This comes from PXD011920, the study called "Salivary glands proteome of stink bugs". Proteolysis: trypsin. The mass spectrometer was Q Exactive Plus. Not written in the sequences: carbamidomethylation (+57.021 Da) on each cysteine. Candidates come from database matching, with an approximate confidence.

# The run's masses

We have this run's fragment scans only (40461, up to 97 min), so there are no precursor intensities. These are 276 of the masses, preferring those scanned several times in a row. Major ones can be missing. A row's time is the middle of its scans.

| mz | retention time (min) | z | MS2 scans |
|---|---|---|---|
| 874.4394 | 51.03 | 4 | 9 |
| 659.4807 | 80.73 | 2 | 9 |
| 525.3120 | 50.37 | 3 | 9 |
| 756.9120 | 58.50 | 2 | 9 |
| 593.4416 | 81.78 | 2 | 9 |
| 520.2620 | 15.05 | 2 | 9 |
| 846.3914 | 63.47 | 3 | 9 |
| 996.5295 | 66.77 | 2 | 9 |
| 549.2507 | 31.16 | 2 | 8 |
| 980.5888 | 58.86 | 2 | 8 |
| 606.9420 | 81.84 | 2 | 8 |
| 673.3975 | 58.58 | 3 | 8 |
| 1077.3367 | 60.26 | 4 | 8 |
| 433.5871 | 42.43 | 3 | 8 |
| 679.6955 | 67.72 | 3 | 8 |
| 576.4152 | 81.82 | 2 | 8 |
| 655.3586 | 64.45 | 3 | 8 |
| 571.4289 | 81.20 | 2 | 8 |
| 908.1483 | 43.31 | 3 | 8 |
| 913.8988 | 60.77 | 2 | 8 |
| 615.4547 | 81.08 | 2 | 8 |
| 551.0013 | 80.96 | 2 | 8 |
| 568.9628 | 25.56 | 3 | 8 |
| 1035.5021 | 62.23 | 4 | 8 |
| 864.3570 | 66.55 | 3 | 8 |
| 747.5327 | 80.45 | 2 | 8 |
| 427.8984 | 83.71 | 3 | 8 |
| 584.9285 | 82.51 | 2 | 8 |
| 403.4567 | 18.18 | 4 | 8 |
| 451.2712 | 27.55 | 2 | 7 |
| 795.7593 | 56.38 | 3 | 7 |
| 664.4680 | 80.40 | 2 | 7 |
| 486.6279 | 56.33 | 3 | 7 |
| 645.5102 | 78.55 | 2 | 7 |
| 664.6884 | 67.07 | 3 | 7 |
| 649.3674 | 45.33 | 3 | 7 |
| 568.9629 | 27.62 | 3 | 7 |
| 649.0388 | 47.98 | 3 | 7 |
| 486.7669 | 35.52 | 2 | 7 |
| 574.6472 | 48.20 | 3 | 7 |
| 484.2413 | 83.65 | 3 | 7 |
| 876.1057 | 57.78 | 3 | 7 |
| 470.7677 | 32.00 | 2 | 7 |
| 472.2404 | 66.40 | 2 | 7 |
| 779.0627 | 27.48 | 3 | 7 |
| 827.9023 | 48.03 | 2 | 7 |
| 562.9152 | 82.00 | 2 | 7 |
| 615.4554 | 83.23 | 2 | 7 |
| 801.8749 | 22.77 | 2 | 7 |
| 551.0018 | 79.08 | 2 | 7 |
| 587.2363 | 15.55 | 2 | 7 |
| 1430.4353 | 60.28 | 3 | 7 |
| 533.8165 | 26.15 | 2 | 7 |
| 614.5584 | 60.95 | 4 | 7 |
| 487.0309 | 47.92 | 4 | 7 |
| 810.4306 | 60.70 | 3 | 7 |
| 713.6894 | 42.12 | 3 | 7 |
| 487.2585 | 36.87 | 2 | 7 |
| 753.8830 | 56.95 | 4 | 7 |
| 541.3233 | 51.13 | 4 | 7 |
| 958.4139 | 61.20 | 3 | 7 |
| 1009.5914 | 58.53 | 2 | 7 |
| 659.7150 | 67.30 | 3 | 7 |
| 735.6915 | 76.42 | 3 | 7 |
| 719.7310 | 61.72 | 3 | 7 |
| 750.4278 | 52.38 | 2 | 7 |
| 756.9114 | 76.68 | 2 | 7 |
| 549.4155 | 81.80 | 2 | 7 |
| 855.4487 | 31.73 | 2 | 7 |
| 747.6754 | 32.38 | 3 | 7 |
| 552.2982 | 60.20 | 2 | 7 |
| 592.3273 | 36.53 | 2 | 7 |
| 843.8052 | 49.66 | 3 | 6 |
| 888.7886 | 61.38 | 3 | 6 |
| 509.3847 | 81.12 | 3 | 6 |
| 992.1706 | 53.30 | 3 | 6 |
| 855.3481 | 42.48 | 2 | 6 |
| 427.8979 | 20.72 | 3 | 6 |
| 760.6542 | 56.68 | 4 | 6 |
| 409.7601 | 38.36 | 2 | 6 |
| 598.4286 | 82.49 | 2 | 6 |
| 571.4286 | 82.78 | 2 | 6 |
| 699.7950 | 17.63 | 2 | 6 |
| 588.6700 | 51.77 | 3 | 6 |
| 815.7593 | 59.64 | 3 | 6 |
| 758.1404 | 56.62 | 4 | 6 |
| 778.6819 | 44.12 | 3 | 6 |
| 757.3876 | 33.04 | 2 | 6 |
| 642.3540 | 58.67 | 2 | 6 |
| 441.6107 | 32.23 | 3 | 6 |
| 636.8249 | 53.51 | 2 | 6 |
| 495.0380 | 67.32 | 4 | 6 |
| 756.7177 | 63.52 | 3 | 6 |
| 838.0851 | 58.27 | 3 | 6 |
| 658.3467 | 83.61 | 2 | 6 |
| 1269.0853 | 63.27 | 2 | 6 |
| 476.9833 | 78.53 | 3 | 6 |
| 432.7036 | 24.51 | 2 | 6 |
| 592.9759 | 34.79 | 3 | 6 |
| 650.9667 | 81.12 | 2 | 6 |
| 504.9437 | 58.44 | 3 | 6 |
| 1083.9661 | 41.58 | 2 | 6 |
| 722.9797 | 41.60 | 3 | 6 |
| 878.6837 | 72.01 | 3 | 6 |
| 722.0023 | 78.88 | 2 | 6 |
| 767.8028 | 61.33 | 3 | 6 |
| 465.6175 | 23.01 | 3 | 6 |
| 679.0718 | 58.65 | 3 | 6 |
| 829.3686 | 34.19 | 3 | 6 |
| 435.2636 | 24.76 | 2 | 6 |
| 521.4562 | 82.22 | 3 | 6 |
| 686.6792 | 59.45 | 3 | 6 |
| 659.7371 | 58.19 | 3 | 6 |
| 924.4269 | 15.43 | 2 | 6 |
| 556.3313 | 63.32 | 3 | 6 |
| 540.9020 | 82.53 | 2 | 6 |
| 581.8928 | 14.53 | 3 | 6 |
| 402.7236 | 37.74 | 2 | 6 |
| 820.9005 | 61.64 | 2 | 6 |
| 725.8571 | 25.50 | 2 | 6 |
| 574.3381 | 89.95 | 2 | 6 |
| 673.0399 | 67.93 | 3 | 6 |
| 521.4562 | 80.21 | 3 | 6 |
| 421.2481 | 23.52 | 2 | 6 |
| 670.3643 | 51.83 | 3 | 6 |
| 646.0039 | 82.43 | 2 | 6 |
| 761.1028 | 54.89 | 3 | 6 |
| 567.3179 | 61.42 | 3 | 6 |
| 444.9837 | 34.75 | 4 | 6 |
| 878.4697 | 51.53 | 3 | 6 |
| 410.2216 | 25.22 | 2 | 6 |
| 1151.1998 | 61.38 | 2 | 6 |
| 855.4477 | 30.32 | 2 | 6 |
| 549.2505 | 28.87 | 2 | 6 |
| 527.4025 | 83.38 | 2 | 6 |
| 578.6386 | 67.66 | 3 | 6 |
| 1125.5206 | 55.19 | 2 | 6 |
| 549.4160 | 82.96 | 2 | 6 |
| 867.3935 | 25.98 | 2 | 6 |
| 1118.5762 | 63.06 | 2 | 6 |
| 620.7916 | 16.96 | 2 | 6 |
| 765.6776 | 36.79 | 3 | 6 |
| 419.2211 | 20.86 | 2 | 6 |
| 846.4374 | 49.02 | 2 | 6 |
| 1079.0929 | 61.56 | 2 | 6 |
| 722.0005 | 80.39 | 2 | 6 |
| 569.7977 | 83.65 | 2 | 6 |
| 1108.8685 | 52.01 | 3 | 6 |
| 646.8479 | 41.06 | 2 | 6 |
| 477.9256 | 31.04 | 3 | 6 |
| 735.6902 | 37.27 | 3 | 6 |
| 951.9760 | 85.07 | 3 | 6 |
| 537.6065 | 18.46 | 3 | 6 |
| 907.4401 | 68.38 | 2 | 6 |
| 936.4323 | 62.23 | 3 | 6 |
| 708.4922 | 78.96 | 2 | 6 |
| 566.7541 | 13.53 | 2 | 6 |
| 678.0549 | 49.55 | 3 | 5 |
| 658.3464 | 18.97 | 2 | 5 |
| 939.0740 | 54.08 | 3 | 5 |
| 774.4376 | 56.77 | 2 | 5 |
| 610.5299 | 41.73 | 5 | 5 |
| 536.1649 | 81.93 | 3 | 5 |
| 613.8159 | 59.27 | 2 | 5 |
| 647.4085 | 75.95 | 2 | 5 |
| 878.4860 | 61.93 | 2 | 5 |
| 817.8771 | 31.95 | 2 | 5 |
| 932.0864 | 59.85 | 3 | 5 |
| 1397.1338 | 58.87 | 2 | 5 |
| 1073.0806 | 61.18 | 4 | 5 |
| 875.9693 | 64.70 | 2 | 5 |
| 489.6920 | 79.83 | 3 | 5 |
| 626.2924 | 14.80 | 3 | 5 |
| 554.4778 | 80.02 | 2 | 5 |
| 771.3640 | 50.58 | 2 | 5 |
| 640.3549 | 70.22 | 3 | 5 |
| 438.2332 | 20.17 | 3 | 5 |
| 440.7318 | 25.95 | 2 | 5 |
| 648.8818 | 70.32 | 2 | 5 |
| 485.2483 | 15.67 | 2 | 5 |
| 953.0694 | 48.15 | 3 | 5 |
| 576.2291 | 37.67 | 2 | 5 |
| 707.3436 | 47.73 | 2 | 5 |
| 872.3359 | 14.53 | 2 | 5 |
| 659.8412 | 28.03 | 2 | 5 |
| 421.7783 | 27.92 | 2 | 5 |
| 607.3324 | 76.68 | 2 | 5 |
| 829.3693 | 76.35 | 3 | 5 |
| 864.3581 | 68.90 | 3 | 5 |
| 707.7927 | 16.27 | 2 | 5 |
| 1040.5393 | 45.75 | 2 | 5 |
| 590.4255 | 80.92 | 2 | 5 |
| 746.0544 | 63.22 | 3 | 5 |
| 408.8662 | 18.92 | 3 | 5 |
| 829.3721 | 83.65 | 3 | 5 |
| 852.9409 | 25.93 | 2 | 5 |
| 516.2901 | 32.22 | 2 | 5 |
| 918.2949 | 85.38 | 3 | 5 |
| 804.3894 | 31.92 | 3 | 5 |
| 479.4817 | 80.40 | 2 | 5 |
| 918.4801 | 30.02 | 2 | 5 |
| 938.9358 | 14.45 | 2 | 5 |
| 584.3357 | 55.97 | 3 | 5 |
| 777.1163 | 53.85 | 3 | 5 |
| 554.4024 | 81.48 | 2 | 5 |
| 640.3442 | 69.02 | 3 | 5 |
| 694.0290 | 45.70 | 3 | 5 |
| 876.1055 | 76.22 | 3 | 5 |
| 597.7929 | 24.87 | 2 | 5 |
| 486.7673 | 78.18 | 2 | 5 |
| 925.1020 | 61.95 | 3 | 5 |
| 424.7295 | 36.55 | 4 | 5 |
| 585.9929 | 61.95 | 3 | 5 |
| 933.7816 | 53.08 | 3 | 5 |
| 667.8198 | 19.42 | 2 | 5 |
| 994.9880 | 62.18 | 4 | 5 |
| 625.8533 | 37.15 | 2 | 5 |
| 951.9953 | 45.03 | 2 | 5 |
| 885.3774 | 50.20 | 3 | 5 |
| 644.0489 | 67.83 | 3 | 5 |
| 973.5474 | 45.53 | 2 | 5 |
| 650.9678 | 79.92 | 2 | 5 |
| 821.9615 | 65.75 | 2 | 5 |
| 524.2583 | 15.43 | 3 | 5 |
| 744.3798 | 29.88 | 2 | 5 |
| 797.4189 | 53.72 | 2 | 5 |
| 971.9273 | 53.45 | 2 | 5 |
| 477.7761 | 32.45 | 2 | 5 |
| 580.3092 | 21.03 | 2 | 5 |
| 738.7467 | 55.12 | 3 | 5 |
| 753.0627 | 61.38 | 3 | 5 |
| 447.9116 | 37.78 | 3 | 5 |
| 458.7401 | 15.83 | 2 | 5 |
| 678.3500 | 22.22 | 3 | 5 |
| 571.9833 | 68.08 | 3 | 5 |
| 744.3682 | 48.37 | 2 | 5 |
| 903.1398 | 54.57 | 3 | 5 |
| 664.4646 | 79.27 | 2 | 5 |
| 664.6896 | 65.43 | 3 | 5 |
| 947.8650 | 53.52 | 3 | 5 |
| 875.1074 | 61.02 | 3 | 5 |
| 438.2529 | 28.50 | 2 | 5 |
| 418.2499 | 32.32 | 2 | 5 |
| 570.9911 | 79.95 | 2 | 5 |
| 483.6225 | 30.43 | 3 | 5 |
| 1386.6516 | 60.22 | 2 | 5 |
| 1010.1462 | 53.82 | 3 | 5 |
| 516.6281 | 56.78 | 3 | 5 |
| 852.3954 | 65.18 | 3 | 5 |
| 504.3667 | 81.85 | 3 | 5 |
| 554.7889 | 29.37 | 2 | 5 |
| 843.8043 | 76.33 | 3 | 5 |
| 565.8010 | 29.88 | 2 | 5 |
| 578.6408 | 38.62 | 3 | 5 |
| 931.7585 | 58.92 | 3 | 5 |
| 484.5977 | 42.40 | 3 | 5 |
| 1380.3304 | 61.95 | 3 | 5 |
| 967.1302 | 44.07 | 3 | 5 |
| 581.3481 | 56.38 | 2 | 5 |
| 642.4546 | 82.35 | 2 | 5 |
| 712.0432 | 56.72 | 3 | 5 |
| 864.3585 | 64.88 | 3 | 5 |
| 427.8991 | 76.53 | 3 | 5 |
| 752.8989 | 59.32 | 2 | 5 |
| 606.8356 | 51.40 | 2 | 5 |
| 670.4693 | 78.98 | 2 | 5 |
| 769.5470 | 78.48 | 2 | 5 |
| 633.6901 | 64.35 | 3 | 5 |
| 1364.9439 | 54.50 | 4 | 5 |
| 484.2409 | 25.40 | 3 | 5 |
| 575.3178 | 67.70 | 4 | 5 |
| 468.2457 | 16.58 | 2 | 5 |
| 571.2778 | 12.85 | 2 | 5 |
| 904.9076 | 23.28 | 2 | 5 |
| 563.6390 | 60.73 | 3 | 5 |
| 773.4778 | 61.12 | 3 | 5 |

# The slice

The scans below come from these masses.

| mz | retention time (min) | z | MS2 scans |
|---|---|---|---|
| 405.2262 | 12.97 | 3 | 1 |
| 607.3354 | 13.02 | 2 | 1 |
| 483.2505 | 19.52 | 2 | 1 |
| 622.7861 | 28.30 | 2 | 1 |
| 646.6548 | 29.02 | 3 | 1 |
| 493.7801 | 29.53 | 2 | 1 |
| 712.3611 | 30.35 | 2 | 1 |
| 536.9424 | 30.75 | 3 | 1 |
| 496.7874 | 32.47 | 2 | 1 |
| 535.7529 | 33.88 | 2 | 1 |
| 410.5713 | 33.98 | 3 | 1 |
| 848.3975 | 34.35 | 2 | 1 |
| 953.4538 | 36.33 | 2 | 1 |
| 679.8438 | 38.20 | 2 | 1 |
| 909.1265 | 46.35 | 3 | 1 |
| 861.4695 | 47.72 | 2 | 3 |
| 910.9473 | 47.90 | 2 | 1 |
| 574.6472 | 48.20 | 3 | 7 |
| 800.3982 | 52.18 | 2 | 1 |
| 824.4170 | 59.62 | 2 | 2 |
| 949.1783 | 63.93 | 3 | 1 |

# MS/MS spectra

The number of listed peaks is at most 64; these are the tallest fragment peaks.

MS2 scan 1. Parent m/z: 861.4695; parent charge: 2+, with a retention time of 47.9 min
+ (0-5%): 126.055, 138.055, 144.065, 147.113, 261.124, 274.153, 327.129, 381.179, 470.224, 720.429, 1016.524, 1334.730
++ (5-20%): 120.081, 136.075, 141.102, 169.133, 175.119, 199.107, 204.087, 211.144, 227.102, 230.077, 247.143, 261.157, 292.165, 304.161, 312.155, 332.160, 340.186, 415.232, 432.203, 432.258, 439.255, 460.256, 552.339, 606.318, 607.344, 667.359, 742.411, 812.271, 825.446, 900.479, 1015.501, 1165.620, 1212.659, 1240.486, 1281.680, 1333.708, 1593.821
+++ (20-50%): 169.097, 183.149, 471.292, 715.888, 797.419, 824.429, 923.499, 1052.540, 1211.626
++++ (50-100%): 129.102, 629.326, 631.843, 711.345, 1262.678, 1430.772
Assignment: KYPAPLEVLPYFER
Probability: 99%
Identified fragments: 175.119 -> y1, 304.161 -> y2, 711.345 -> y5, 824.429 -> y6, 923.499 -> y7, 1052.540 -> y8, 1165.620 -> y9, 1262.678 -> y10, 631.843 -> y10++, 1333.708 -> y11, 667.359 -> y11++, 1430.772 -> y12, 715.888 -> y12++, 1593.821 -> y13, 797.419 -> y13++, 292.165 -> b2, 460.256 -> b4, 274.153 -> b2-H2O, 432.258 -> a4, 141.102 -> internal PA-CO, 169.097 -> internal PA, 183.149 -> internal PL-CO, 211.144 -> internal PL, 261.124 -> internal YP, 332.160 -> internal YPA, 340.186 -> internal PLE, 439.255 -> internal PLEV, 552.339 -> internal PLEVL, 607.344 -> internal PAPLEV, 120.081 -> Imm-F, 136.075 -> Imm-Y

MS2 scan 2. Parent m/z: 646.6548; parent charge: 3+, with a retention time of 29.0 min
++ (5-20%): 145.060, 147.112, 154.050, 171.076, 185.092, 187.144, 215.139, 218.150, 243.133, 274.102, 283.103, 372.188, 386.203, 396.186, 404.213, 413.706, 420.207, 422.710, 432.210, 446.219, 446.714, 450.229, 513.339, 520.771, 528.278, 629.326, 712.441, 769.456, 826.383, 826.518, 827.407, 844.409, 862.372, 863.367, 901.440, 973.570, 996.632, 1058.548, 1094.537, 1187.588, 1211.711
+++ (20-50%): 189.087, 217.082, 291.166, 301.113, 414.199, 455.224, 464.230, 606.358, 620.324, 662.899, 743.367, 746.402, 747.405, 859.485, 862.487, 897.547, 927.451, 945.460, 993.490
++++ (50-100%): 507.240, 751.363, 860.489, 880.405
Assignment: LREETNTTIEMLSEGSK
Probability: 99%
Identified fragments: 147.112 -> y1, 291.166 -> y3, 420.207 -> y4, 507.240 -> y5, 620.324 -> y6, 751.363 -> y7, 880.405 -> y8, 993.490 -> y9, 1094.537 -> y10, 528.278 -> b4, 629.326 -> b5, 743.367 -> b6, 372.188 -> b6++, 844.409 -> b7, 422.710 -> b7++, 945.460 -> b8, 1058.548 -> b9, 1187.588 -> b10, 413.706 -> b7-H2O++, 414.199 -> b7-NH3++, 927.451 -> b8-H2O, 464.230 -> b8-H2O++, 520.771 -> b9-H2O++, 145.060 -> internal GS, 187.144 -> internal TI-CO, 189.087 -> internal SE-CO, 215.139 -> internal TI, 217.082 -> internal SE, 243.133 -> internal IE, 274.102 -> internal SEG

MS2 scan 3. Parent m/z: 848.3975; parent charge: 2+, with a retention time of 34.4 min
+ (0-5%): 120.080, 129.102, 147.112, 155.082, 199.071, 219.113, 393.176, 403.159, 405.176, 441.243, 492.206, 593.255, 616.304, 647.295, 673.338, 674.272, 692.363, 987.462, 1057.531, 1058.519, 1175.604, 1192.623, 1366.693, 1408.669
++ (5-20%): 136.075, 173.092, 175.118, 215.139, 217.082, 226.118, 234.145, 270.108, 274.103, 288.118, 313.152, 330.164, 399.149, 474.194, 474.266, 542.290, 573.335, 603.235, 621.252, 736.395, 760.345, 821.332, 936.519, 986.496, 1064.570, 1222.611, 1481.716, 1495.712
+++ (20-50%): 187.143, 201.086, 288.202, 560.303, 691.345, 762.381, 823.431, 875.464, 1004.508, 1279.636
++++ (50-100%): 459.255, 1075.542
Assignment: AESEGFAELAMTPQSK
Probability: 99%
Identified fragments: 147.112 -> y1, 234.145 -> y2, 459.255 -> y4, 560.303 -> y5, 691.345 -> y6, 762.381 -> y7, 875.464 -> y8, 1004.508 -> y9, 1075.542 -> y10, 1222.611 -> y11, 1279.636 -> y12, 1408.669 -> y13, 1495.712 -> y14, 201.086 -> b2, 288.118 -> b3, 621.252 -> b6, 821.332 -> b8, 129.102 -> y1-H2O, 441.243 -> y4-H2O, 542.290 -> y5-H2O, 673.338 -> y6-H2O, 986.496 -> y9-H2O, 1057.531 -> y10-H2O, 1058.519 -> y10-NH3, 270.108 -> b3-H2O, 399.149 -> b4-H2O, 603.235 -> b6-H2O, 674.272 -> b7-H2O, 173.092 -> a2, 593.255 -> a6, 199.071 -> internal ES-H2O, 217.082 -> internal ES, 219.113 -> internal FA, 226.118 -> internal PQ, 274.103 -> internal SEG, 313.152 -> internal PQS, 405.176 -> internal EGFA, 120.080 -> Imm-F

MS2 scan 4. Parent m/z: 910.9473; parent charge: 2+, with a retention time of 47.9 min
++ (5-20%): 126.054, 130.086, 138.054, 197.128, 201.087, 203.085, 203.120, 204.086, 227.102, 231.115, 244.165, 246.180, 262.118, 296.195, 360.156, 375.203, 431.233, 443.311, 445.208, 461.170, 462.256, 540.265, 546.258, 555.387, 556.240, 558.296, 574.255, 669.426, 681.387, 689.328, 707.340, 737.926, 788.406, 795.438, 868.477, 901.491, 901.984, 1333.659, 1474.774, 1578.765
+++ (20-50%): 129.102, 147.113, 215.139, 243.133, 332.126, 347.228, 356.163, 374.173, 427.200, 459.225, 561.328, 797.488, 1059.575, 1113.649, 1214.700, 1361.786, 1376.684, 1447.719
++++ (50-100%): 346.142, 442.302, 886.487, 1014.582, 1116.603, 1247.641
Assignment: ELMAEMGFDGANLPVVK
Probability: 99%
Identified fragments: 147.113 -> y1, 246.180 -> y2, 442.302 -> y4, 555.387 -> y5, 669.426 -> y6, 797.488 -> y8, 1059.575 -> y10, 1116.603 -> y11, 1247.641 -> y12, 1376.684 -> y13, 1447.719 -> y14, 1578.765 -> y15, 243.133 -> b2, 374.173 -> b3, 445.208 -> b4, 574.255 -> b5, 129.102 -> y1-H2O, 130.086 -> y1-NH3, 356.163 -> b3-H2O, 427.200 -> b4-H2O, 556.240 -> b5-H2O, 215.139 -> a2, 546.258 -> a5, 197.128 -> internal PV, 201.087 -> internal AE, 203.085 -> internal MA, 296.195 -> internal PVV, 332.126 -> internal MAE

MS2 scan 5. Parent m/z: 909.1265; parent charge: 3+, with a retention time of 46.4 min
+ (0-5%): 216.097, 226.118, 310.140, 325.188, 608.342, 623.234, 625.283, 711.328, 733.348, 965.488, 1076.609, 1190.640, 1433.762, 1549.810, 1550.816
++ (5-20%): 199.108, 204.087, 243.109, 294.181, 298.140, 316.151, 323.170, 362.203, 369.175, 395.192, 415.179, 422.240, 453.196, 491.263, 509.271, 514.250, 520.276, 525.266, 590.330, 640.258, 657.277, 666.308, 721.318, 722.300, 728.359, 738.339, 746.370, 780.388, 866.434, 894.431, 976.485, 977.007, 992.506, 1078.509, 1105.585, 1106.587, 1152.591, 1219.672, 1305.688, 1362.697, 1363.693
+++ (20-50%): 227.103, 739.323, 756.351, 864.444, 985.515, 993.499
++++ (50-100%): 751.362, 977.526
Assignment: NQN[+0.9840]GELVPPQVSVGDNVLLPEYGGTK
Probability: 98%
Identified fragments: 362.203 -> y4, 525.266 -> y5, 751.362 -> y7, 864.444 -> y8, 977.526 -> y9, 1076.609 -> y10, 1190.640 -> y11, 1362.697 -> y13, 985.515 -> y19++, 243.109 -> b2, 657.277 -> b6, 756.351 -> b7, 1078.509 -> b10, 1363.693 -> b13, 733.348 -> y7-H2O, 977.007 -> y19-NH3++, 640.258 -> b6-NH3, 738.339 -> b7-H2O, 739.323 -> b7-NH3, 728.359 -> a7, 199.108 -> internal PE-CO, 216.097 -> internal GGT, 226.118 -> internal PQ, 227.103 -> internal PE, 294.181 -> internal VPP, 323.170 -> internal PPQ, 325.188 -> internal PQV, 415.179 -> internal N[+0.9840]GEL, 422.240 -> internal VPPQ, 509.271 -> internal PPQVS, 608.342 -> internal PPQVSV

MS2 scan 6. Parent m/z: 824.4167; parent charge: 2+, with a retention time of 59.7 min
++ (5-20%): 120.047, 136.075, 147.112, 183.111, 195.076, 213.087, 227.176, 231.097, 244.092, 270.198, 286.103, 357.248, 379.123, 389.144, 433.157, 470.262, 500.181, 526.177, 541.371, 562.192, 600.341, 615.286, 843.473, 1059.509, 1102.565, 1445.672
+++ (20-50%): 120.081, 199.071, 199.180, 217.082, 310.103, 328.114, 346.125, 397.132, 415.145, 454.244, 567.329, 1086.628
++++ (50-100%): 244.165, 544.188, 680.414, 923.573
Assignment: [+42.0106]-STDSEYPVWALLPK
Probability: 99%
Identified fragments: 147.112 -> y1, 244.165 -> y2, 357.248 -> y3, 541.371 -> y5, 923.573 -> y8, 1086.628 -> y9, 231.097 -> b2, 346.125 -> b3, 433.157 -> b4, 562.192 -> b5, 213.087 -> b2-H2O, 328.114 -> b3-H2O, 415.145 -> b4-H2O, 544.188 -> b5-H2O, 199.071 -> internal TD-H2O, 199.180 -> internal LL-CO, 217.082 -> internal TD, 227.176 -> internal LL, 454.244 -> internal PVWA, 567.329 -> internal PVWAL, 680.414 -> internal PVWALL, 136.075 -> Imm-Y

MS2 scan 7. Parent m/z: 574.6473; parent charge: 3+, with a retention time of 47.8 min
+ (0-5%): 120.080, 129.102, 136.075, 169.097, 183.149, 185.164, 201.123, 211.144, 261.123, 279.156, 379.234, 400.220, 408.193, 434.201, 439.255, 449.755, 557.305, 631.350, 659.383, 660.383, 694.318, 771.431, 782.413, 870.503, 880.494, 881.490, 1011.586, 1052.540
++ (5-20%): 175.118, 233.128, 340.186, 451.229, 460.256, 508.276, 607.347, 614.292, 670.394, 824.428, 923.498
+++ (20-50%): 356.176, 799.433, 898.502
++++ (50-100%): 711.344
The same neutral mass as scan 1, at another charge and at about the same time. Shared peaks include that scan's b4, y1, y5, y6, y7 and y8.
Assignment: KYPAPLEVLPYFER
Probability: 99%
Identified fragments: 175.118 -> y1, 451.229 -> y3, 614.292 -> y4, 711.344 -> y5, 356.176 -> y5++, 824.428 -> y6, 923.498 -> y7, 1052.540 -> y8, 460.256 -> b4, 557.305 -> b5, 279.156 -> b5++, 670.394 -> b6, 799.433 -> b7, 400.220 -> b7++, 898.502 -> b8, 449.755 -> b8++, 1011.586 -> b9, 434.201 -> y3-NH3, 694.318 -> y5-NH3, 782.413 -> b7-NH3, 880.494 -> b8-H2O, 870.503 -> a8, 169.097 -> internal PA, 183.149 -> internal PL-CO, 211.144 -> internal PL, 233.128 -> internal YP-CO, 261.123 -> internal YP, 340.186 -> internal PLE, 379.234 -> internal PAPL, 408.193 -> internal PYF, 439.255 -> internal PLEV, 508.276 -> internal PAPLE, 607.347 -> internal PAPLEV, 120.080 -> Imm-F, 136.075 -> Imm-Y

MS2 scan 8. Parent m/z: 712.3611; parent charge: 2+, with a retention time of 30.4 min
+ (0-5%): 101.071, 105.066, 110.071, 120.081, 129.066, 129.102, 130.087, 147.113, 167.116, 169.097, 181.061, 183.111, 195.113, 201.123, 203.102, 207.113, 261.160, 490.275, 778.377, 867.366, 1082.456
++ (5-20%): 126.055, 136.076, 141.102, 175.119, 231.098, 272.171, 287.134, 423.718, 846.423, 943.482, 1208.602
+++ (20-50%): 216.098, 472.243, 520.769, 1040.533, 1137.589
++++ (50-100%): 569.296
Assignment: SQAPPPPQMPFAR
Probability: 98%
Identified fragments: 175.119 -> y1, 490.275 -> y4, 846.423 -> y7, 423.718 -> y7++, 943.482 -> y8, 472.243 -> y8++, 1040.533 -> y9, 520.769 -> y9++, 1137.589 -> y10, 569.296 -> y10++, 216.098 -> b2, 287.134 -> b3, 141.102 -> internal AP-CO, 167.116 -> internal PP-CO, 169.097 -> internal AP, 195.113 -> internal PP, 101.071 -> Imm-Q, 120.081 -> Imm-F

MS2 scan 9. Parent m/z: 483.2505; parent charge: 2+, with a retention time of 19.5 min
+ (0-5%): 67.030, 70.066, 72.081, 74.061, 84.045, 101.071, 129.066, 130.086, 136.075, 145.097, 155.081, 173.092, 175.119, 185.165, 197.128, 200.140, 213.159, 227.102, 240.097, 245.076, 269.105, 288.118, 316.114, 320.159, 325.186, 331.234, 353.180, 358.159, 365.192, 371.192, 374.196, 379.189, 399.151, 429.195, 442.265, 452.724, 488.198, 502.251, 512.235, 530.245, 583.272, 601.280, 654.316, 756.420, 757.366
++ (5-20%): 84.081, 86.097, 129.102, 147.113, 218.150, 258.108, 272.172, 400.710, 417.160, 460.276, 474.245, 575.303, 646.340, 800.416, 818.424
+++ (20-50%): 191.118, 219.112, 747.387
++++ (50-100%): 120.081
Assignment: FATADEIAK
Probability: 80%
Next best: FATADELAK, 20%
Identified fragments (first sequence): 147.113 -> y1, 218.150 -> y2, 331.234 -> y3, 460.276 -> y4, 575.303 -> y5, 646.340 -> y6, 747.387 -> y7, 374.196 -> y7++, 818.424 -> y8, 219.112 -> b2, 320.159 -> b3, 129.102 -> y1-H2O, 130.086 -> y1-NH3, 200.140 -> y2-H2O, 442.265 -> y4-H2O, 365.192 -> y7-H2O++, 800.416 -> y8-H2O, 400.710 -> y8-H2O++, 191.118 -> a2, 474.245 -> parent-H2O++, 145.097 -> internal AT-CO, 155.081 -> internal AT-H2O, 173.092 -> internal AT, 245.076 -> internal DE, 288.118 -> internal TAD, 316.114 -> internal ADE, 358.159 -> internal DEI, 417.160 -> internal TADE, 429.195 -> internal ADEI, 74.061 -> Imm-T, 84.045 -> Imm-E-H2O, 84.081 -> Imm-K-NH3, 86.097 -> Imm-L/I, 120.081 -> Imm-F

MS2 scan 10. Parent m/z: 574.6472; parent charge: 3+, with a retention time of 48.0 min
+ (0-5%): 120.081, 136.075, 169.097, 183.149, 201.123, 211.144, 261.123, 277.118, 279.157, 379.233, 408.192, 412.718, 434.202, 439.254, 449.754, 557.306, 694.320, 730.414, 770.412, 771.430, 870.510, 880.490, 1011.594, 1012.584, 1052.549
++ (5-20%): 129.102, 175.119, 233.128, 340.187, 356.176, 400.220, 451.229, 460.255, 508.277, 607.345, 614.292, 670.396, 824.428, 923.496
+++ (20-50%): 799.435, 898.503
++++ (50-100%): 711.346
Same precursor as scan 7 and at about the same time. Recurring here: scan 7's y1, y3, y4, y5, y5++, y6, y7 and y8.
Assignment: KYPAPLEVLPYFER
Probability: 99%
Identified fragments: 175.119 -> y1, 451.229 -> y3, 614.292 -> y4, 711.346 -> y5, 356.176 -> y5++, 824.428 -> y6, 412.718 -> y6++, 923.496 -> y7, 1052.549 -> y8, 460.255 -> b4, 557.306 -> b5, 279.157 -> b5++, 670.396 -> b6, 799.435 -> b7, 400.220 -> b7++, 898.503 -> b8, 449.754 -> b8++, 1011.594 -> b9, 434.202 -> y3-NH3, 694.320 -> y5-NH3, 880.490 -> b8-H2O, 870.510 -> a8, 169.097 -> internal PA, 183.149 -> internal PL-CO, 211.144 -> internal PL, 233.128 -> internal YP-CO, 261.123 -> internal YP, 277.118 -> internal FE, 340.187 -> internal PLE, 379.233 -> internal PAPL, 408.192 -> internal PYF, 439.254 -> internal PLEV, 508.277 -> internal PAPLE, 607.345 -> internal PAPLEV, 120.081 -> Imm-F, 136.075 -> Imm-Y

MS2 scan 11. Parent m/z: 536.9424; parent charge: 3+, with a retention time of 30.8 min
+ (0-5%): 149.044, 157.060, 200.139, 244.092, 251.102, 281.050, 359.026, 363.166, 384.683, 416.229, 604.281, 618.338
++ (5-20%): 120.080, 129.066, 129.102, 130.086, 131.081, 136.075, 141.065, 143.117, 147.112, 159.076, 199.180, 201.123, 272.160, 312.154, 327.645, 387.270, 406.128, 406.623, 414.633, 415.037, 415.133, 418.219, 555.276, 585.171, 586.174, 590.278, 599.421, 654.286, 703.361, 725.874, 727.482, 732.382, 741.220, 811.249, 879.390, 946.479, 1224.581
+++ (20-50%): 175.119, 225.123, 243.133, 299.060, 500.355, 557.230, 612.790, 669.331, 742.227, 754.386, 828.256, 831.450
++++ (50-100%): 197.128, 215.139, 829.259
Assignment: TGLIDYDKLEENAK
Probability: 99%
Identified fragments: 147.112 -> y1, 590.278 -> y5, 703.361 -> y6, 831.450 -> y7, 416.229 -> y7++, 946.479 -> y8, 555.276 -> y9++, 1224.581 -> y10, 612.790 -> y10++, 669.331 -> y11++, 725.874 -> y12++, 754.386 -> y13++, 159.076 -> b2, 272.160 -> b3, 129.102 -> y1-H2O, 130.086 -> y1-NH3, 200.139 -> y2-H2O, 201.123 -> y2-NH3, 604.281 -> y10-NH3++, 141.065 -> b2-H2O, 131.081 -> a2, 136.075 -> Imm-Y

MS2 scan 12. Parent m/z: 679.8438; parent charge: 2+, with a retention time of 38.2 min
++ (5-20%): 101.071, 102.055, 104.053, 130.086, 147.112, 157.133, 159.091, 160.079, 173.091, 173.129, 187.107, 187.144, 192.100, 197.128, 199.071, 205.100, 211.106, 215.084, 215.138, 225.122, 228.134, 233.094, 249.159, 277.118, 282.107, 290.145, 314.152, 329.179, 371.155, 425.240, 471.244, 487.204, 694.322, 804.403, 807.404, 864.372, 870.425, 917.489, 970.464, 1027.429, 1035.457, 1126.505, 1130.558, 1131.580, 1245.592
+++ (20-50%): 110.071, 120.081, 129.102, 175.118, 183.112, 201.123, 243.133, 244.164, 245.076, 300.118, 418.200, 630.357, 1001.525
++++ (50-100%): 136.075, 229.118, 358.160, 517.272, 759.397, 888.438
Assignment: LDELEEIVQDR
Probability: 99%
Identified fragments: 175.118 -> y1, 290.145 -> y2, 418.200 -> y3, 517.272 -> y4, 630.357 -> y5, 759.397 -> y6, 888.438 -> y7, 1001.525 -> y8, 1130.558 -> y9, 1245.592 -> y10, 229.118 -> b2, 358.160 -> b3, 471.244 -> b4, 870.425 -> y7-H2O, 211.106 -> b2-H2O, 201.123 -> a2, 215.138 -> internal EL-CO, 225.122 -> internal EL-H2O, 228.134 -> internal VQ, 243.133 -> internal EL, 245.076 -> internal DE, 487.204 -> internal DELE, 101.071 -> Imm-Q, 102.055 -> Imm-E

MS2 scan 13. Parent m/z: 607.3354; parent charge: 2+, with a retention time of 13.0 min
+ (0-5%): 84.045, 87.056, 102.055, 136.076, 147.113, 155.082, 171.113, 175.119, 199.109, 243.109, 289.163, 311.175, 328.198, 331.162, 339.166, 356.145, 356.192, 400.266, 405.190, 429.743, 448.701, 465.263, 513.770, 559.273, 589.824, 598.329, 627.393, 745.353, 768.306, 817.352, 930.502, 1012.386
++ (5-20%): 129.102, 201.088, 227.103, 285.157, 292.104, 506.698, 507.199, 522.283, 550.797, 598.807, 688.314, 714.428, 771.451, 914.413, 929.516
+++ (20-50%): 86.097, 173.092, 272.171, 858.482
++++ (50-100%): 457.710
Assignment: LGNASGSNLKPR
Probability: 99%
Identified fragments: 175.119 -> y1, 272.171 -> y2, 400.266 -> y3, 627.393 -> y5, 714.428 -> y6, 771.451 -> y7, 858.482 -> y8, 429.743 -> y8++, 929.516 -> y9, 465.263 -> y9++, 522.283 -> y10++, 550.797 -> y11++, 171.113 -> b2, 285.157 -> b3, 356.192 -> b4, 513.770 -> y10-NH3++, 339.166 -> b4-NH3, 328.198 -> a4, 598.329 -> parent-H2O++, 243.109 -> internal GNA, 86.097 -> Imm-L/I, 87.056 -> Imm-N

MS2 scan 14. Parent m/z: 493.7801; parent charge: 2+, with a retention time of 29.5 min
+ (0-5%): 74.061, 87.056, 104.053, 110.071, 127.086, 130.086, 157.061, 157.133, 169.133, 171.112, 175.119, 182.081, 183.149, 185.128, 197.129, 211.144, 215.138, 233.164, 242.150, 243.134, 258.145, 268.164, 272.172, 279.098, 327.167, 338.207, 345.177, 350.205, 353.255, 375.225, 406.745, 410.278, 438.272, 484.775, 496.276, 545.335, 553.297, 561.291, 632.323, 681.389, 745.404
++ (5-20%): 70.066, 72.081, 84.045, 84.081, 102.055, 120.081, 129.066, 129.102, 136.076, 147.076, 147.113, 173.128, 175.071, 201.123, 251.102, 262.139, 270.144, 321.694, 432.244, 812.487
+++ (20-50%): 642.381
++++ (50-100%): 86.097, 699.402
Assignment: SSLGPLGLDK
Probability: 99%
Identified fragments: 147.113 -> y1, 262.139 -> y2, 375.225 -> y3, 432.244 -> y4, 642.381 -> y6, 321.694 -> y6++, 699.402 -> y7, 350.205 -> y7++, 812.487 -> y8, 406.745 -> y8++, 175.071 -> b2, 345.177 -> b4, 129.102 -> y1-H2O, 130.086 -> y1-NH3, 681.389 -> y7-H2O, 157.061 -> b2-H2O, 270.144 -> b3-H2O, 327.167 -> b4-H2O, 147.076 -> a2, 484.775 -> parent-H2O++, 171.112 -> internal LG, 173.128 -> internal SL-CO, 183.149 -> internal PL-CO, 201.123 -> internal SL, 211.144 -> internal PL, 258.145 -> internal SLG, 268.164 -> internal LGP, 496.276 -> internal PLGLD, 70.066 -> Imm-P, 84.081 -> Imm-K-NH3, 86.097 -> Imm-L/I

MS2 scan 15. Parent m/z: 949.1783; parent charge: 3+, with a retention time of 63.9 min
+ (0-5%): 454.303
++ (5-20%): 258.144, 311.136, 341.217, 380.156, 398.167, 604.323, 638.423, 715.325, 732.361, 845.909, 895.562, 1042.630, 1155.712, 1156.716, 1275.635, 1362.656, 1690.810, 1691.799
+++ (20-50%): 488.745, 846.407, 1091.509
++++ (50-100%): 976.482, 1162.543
Assignment: VLQLLASGLFLPGSSSIADPFETNNVR
Probability: 90%
Identified fragments: 732.361 -> y6, 976.482 -> y8, 488.745 -> y8++, 1091.509 -> y9, 1162.543 -> y10, 1275.635 -> y11, 1362.656 -> y12, 1690.810 -> y16, 845.909 -> y16++, 341.217 -> b3, 454.303 -> b4, 638.423 -> b6, 895.562 -> b9, 1042.630 -> b10, 1155.712 -> b11, 258.144 -> internal SGL, 846.407 -> y16++ M+1, 1156.716 -> b11 M+1

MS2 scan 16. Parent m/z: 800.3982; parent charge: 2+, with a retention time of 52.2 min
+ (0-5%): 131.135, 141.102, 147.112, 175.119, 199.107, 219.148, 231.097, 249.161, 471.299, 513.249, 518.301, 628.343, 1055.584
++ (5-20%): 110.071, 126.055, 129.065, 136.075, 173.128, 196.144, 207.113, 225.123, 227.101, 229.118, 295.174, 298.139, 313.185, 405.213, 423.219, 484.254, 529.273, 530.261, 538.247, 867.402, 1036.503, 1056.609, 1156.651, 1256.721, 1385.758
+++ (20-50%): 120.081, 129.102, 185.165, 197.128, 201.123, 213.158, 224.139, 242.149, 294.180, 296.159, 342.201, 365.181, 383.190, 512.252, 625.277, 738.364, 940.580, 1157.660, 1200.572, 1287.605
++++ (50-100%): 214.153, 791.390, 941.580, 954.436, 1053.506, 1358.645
Assignment: QIASFVSEISDEFK
Probability: 99%
Identified fragments: 147.112 -> y1, 294.180 -> y2, 423.219 -> y3, 538.247 -> y4, 625.277 -> y5, 738.364 -> y6, 867.402 -> y7, 954.436 -> y8, 1053.506 -> y9, 1200.572 -> y10, 1287.605 -> y11, 1358.645 -> y12, 242.149 -> b2, 313.185 -> b3, 129.102 -> y1-H2O, 405.213 -> y3-H2O, 224.139 -> b2-H2O, 225.123 -> b2-NH3, 295.174 -> b3-H2O, 296.159 -> b3-NH3, 383.190 -> b4-NH3, 529.273 -> b5-H2O, 530.261 -> b5-NH3, 628.343 -> b6-H2O, 214.153 -> a2, 791.390 -> parent-H2O++, 173.128 -> internal IS-CO, 201.123 -> internal IS, 120.081 -> Imm-F

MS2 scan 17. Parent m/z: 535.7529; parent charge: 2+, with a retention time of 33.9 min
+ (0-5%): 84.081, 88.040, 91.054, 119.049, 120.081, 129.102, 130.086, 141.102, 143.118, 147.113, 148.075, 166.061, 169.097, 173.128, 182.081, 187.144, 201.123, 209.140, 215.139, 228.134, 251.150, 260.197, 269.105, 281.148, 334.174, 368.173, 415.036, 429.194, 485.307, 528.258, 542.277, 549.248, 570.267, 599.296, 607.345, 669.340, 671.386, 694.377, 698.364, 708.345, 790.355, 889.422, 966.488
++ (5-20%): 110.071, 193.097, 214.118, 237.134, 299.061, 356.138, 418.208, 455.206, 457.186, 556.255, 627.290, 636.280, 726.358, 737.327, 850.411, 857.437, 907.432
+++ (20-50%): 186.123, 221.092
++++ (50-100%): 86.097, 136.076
Assignment: YGLTSMHVY
Probability: 99%
Identified fragments: 182.081 -> y1, 281.148 -> y2, 418.208 -> y3, 549.248 -> y4, 636.280 -> y5, 737.327 -> y6, 850.411 -> y7, 907.432 -> y8, 221.092 -> b2, 334.174 -> b3, 790.355 -> b7, 889.422 -> b8, 193.097 -> a2, 187.144 -> internal LT-CO, 209.140 -> internal HV-CO, 215.139 -> internal LT, 237.134 -> internal HV, 269.105 -> internal MH, 356.138 -> internal SMH, 368.173 -> internal MHV, 455.206 -> internal SMHV, 457.186 -> internal TSMH, 86.097 -> Imm-L/I, 110.071 -> Imm-H, 136.076 -> Imm-Y

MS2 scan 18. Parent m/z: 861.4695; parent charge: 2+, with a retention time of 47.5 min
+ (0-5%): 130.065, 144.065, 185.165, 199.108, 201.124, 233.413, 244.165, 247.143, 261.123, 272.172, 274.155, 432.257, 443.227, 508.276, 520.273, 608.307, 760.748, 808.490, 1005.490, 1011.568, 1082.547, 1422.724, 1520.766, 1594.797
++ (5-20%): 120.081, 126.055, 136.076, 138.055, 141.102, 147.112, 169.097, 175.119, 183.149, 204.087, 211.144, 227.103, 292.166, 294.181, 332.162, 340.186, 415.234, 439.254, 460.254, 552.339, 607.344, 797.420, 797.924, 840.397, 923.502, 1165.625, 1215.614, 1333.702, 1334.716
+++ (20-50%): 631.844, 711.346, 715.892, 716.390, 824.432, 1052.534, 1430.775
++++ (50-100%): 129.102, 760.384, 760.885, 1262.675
Same precursor as scan 1 and at about the same time. Shared peaks include that scan's y8, y9, y10, y10++, y11, y12, y12++ and y13++.
Assignment: KYPAPLEVLPYFER
Probability: 99%
Identified fragments: 175.119 -> y1, 711.346 -> y5, 824.432 -> y6, 923.502 -> y7, 1052.534 -> y8, 1165.625 -> y9, 1262.675 -> y10, 631.844 -> y10++, 1333.702 -> y11, 1430.775 -> y12, 715.892 -> y12++, 797.420 -> y13++, 292.166 -> b2, 460.254 -> b4, 274.155 -> b2-H2O, 443.227 -> b4-NH3, 432.257 -> a4, 141.102 -> internal PA-CO, 169.097 -> internal PA, 183.149 -> internal PL-CO, 211.144 -> internal PL, 261.123 -> internal YP, 332.162 -> internal YPA, 340.186 -> internal PLE, 439.254 -> internal PLEV, 508.276 -> internal PAPLE, 552.339 -> internal PLEVL, 607.344 -> internal PAPLEV, 120.081 -> Imm-F, 136.076 -> Imm-Y, 716.390 -> y12++ M+1, 797.924 -> y13++ M+1, 1334.716 -> y11 M+1

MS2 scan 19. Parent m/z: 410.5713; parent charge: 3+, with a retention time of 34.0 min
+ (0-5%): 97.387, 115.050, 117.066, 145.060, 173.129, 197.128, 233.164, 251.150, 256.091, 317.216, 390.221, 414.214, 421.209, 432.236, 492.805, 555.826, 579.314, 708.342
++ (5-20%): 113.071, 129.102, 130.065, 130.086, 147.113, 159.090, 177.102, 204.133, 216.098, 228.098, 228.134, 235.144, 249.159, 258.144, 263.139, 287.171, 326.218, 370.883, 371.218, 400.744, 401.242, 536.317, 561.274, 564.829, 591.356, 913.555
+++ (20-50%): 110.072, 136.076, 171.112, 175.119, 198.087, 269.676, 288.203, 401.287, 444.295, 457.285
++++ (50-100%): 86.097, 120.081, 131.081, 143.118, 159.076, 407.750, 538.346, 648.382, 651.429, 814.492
Assignment: TGSAVYLHLLR
Probability: 99%
Identified fragments: 175.119 -> y1, 288.203 -> y2, 401.287 -> y3, 538.346 -> y4, 269.676 -> y4++, 651.429 -> y5, 326.218 -> y5++, 814.492 -> y6, 407.750 -> y6++, 913.555 -> y7, 457.285 -> y7++, 492.805 -> y8++, 536.317 -> y9++, 564.829 -> y10++, 159.076 -> b2, 555.826 -> y10-H2O++, 228.098 -> b3-H2O, 131.081 -> a2, 117.066 -> internal GS-CO, 143.118 -> internal AV-CO, 145.060 -> internal GS, 171.112 -> internal AV, 198.087 -> internal GSA-H2O, 216.098 -> internal GSA, 235.144 -> internal VY-CO, 251.150 -> internal LH, 258.144 -> internal SAV, 263.139 -> internal VY, 414.214 -> internal YLH, 421.209 -> internal SAVY, 86.097 -> Imm-L/I, 110.072 -> Imm-H, 136.076 -> Imm-Y

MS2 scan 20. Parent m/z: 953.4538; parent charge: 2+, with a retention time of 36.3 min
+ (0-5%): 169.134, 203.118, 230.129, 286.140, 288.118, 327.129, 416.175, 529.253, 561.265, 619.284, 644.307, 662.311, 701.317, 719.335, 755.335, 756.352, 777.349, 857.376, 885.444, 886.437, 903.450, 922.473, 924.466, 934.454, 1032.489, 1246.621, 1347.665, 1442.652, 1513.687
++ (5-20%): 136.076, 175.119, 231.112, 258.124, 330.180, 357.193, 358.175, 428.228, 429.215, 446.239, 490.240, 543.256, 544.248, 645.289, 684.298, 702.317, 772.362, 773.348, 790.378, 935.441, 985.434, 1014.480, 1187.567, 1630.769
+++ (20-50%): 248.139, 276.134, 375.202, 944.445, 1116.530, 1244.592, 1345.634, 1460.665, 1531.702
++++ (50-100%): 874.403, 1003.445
Assignment: QFVADTGAIEPGTEWER
Probability: 99%
Identified fragments: 175.119 -> y1, 490.240 -> y3, 619.284 -> y4, 777.349 -> y6, 874.403 -> y7, 1003.445 -> y8, 1116.530 -> y9, 1187.567 -> y10, 1244.592 -> y11, 1345.634 -> y12, 1460.665 -> y13, 1531.702 -> y14, 1630.769 -> y15, 276.134 -> b2, 375.202 -> b3, 446.239 -> b4, 561.265 -> b5, 662.311 -> b6, 719.335 -> b7, 790.378 -> b8, 903.450 -> b9, 1032.489 -> b10, 857.376 -> y7-NH3, 985.434 -> y8-H2O, 1442.652 -> y13-H2O, 1513.687 -> y14-H2O, 258.124 -> b2-H2O, 357.193 -> b3-H2O, 358.175 -> b3-NH3, 428.228 -> b4-H2O, 429.215 -> b4-NH3, 543.256 -> b5-H2O, 644.307 -> b6-H2O, 645.289 -> b6-NH3, 701.317 -> b7-H2O, 772.362 -> b8-H2O, 773.348 -> b8-NH3, 885.444 -> b9-H2O, 886.437 -> b9-NH3, 1014.480 -> b10-H2O, 248.139 -> a2, 944.445 -> parent-H2O++, 286.140 -> internal VAD, 288.118 -> internal ADT

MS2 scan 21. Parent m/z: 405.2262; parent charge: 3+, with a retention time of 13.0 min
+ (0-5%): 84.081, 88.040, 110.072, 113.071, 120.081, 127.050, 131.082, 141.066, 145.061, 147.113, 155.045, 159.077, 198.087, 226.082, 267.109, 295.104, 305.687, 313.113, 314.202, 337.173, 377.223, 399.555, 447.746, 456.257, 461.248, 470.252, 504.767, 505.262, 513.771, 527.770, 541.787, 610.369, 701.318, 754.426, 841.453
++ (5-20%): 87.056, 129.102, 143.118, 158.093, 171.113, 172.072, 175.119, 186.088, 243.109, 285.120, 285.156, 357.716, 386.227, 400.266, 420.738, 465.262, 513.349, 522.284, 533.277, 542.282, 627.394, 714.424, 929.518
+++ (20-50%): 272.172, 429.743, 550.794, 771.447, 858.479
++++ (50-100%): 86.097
Same neutral mass as scan 13, in a different charge state and at about the same time. The peaks in common include scan 13's y6, y7, y8, y8++, y9, y9++, y10++ and y11++.
Assignment: LGNASGSNLKPR
Probability: 99%
Identified fragments: 175.119 -> y1, 272.172 -> y2, 400.266 -> y3, 513.349 -> y4, 627.394 -> y5, 314.202 -> y5++, 714.424 -> y6, 357.716 -> y6++, 771.447 -> y7, 386.227 -> y7++, 858.479 -> y8, 429.743 -> y8++, 929.518 -> y9, 465.262 -> y9++, 522.284 -> y10++, 550.794 -> y11++, 171.113 -> b2, 285.156 -> b3, 701.318 -> b8, 158.093 -> y1-NH3, 610.369 -> y5-NH3, 305.687 -> y5-NH3++, 754.426 -> y7-NH3, 377.223 -> y7-H2O++, 841.453 -> y8-NH3, 420.738 -> y8-H2O++, 456.257 -> y9-H2O++, 513.771 -> y10-NH3++, 541.787 -> y11-H2O++, 542.282 -> y11-NH3++, 143.118 -> a2, 399.555 -> parent-NH3+++, 127.050 -> internal SG-H2O, 131.082 -> internal AS-CO, 141.066 -> internal AS-H2O, 145.061 -> internal SG, 159.077 -> internal AS, 172.072 -> internal GN, 186.088 -> internal NA, 243.109 -> internal GNA, 84.081 -> Imm-K-NH3, 86.097 -> Imm-L/I, 87.056 -> Imm-N

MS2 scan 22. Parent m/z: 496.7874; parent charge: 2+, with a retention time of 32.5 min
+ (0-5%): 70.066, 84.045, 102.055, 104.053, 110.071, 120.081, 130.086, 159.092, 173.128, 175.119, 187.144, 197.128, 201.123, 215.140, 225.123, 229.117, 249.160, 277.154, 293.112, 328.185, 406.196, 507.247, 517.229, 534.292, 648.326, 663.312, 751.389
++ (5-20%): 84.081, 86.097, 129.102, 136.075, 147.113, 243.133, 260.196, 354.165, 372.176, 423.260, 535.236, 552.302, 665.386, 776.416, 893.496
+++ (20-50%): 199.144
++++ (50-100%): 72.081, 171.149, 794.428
Assignment: VVELEYLK
Probability: 99%
Identified fragments: 147.113 -> y1, 260.196 -> y2, 423.260 -> y3, 552.302 -> y4, 665.386 -> y5, 794.428 -> y6, 893.496 -> y7, 199.144 -> b2, 328.185 -> b3, 129.102 -> y1-H2O, 130.086 -> y1-NH3, 534.292 -> y4-H2O, 776.416 -> y6-H2O, 171.149 -> a2, 201.123 -> internal VE-CO, 215.140 -> internal EL-CO, 225.123 -> internal EL-H2O, 229.117 -> internal VE, 243.133 -> internal EL, 249.160 -> internal YL-CO, 277.154 -> internal YL, 293.112 -> internal EY, 354.165 -> internal ELE-H2O, 372.176 -> internal ELE, 406.196 -> internal LEY, 535.236 -> internal ELEY, 72.081 -> Imm-V, 84.045 -> Imm-E-H2O, 84.081 -> Imm-K-NH3, 86.097 -> Imm-L/I, 102.055 -> Imm-E, 136.075 -> Imm-Y

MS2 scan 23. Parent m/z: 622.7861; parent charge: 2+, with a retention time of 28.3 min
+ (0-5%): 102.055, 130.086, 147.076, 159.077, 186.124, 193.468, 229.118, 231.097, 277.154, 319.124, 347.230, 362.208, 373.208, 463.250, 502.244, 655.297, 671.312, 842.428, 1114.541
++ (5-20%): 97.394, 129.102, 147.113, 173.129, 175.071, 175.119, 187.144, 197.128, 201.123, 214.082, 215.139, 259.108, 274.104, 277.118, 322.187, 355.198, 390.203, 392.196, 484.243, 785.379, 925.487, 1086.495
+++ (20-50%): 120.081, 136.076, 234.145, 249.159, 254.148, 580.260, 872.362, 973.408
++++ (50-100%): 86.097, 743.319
Assignment: ASLTEYGMNMK
Probability: 99%
Identified fragments: 147.113 -> y1, 392.196 -> y3, 580.260 -> y5, 743.319 -> y6, 872.362 -> y7, 973.408 -> y8, 1086.495 -> y9, 159.077 -> b2, 373.208 -> b4, 502.244 -> b5, 129.102 -> y1-H2O, 130.086 -> y1-NH3, 254.148 -> b3-H2O, 355.198 -> b4-H2O, 484.243 -> b5-H2O, 173.129 -> internal SL-CO, 187.144 -> internal LT-CO, 197.128 -> internal LT-H2O, 201.123 -> internal SL, 215.139 -> internal LT, 231.097 -> internal TE, 86.097 -> Imm-L/I, 102.055 -> Imm-E, 136.076 -> Imm-Y

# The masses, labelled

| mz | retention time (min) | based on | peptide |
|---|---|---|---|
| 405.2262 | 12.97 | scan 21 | LGNASGSNLKPR |
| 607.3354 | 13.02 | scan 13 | LGNASGSNLKPR |
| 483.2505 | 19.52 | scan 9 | FATADEIAK (I or L uncertain) |
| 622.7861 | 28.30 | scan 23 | ASLTEYGMNMK |
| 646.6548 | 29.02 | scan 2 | LREETNTTIEMLSEGSK |
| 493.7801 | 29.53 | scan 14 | SSLGPLGLDK |
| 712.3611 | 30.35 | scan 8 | SQAPPPPQMPFAR |
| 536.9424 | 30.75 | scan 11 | TGLIDYDKLEENAK |
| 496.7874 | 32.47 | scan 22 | VVELEYLK |
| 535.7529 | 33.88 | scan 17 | YGLTSMHVY |
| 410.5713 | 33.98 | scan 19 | TGSAVYLHLLR |
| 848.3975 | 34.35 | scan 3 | AESEGFAELAMTPQSK |
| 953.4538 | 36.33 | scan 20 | QFVADTGAIEPGTEWER |
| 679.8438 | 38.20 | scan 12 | LDELEEIVQDR |
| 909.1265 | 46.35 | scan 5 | NQN[+0.9840]GELVPPQVSVGDNVLLPEYGGTK |
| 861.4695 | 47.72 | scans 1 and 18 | KYPAPLEVLPYFER |
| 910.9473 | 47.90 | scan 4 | ELMAEMGFDGANLPVVK |
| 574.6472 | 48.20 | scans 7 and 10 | KYPAPLEVLPYFER |
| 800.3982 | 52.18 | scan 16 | QIASFVSEISDEFK |
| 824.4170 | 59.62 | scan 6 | [+42.0106]-STDSEYPVWALLPK |
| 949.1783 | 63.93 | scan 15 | VLQLLASGLFLPGSSSIADPFETNNVR |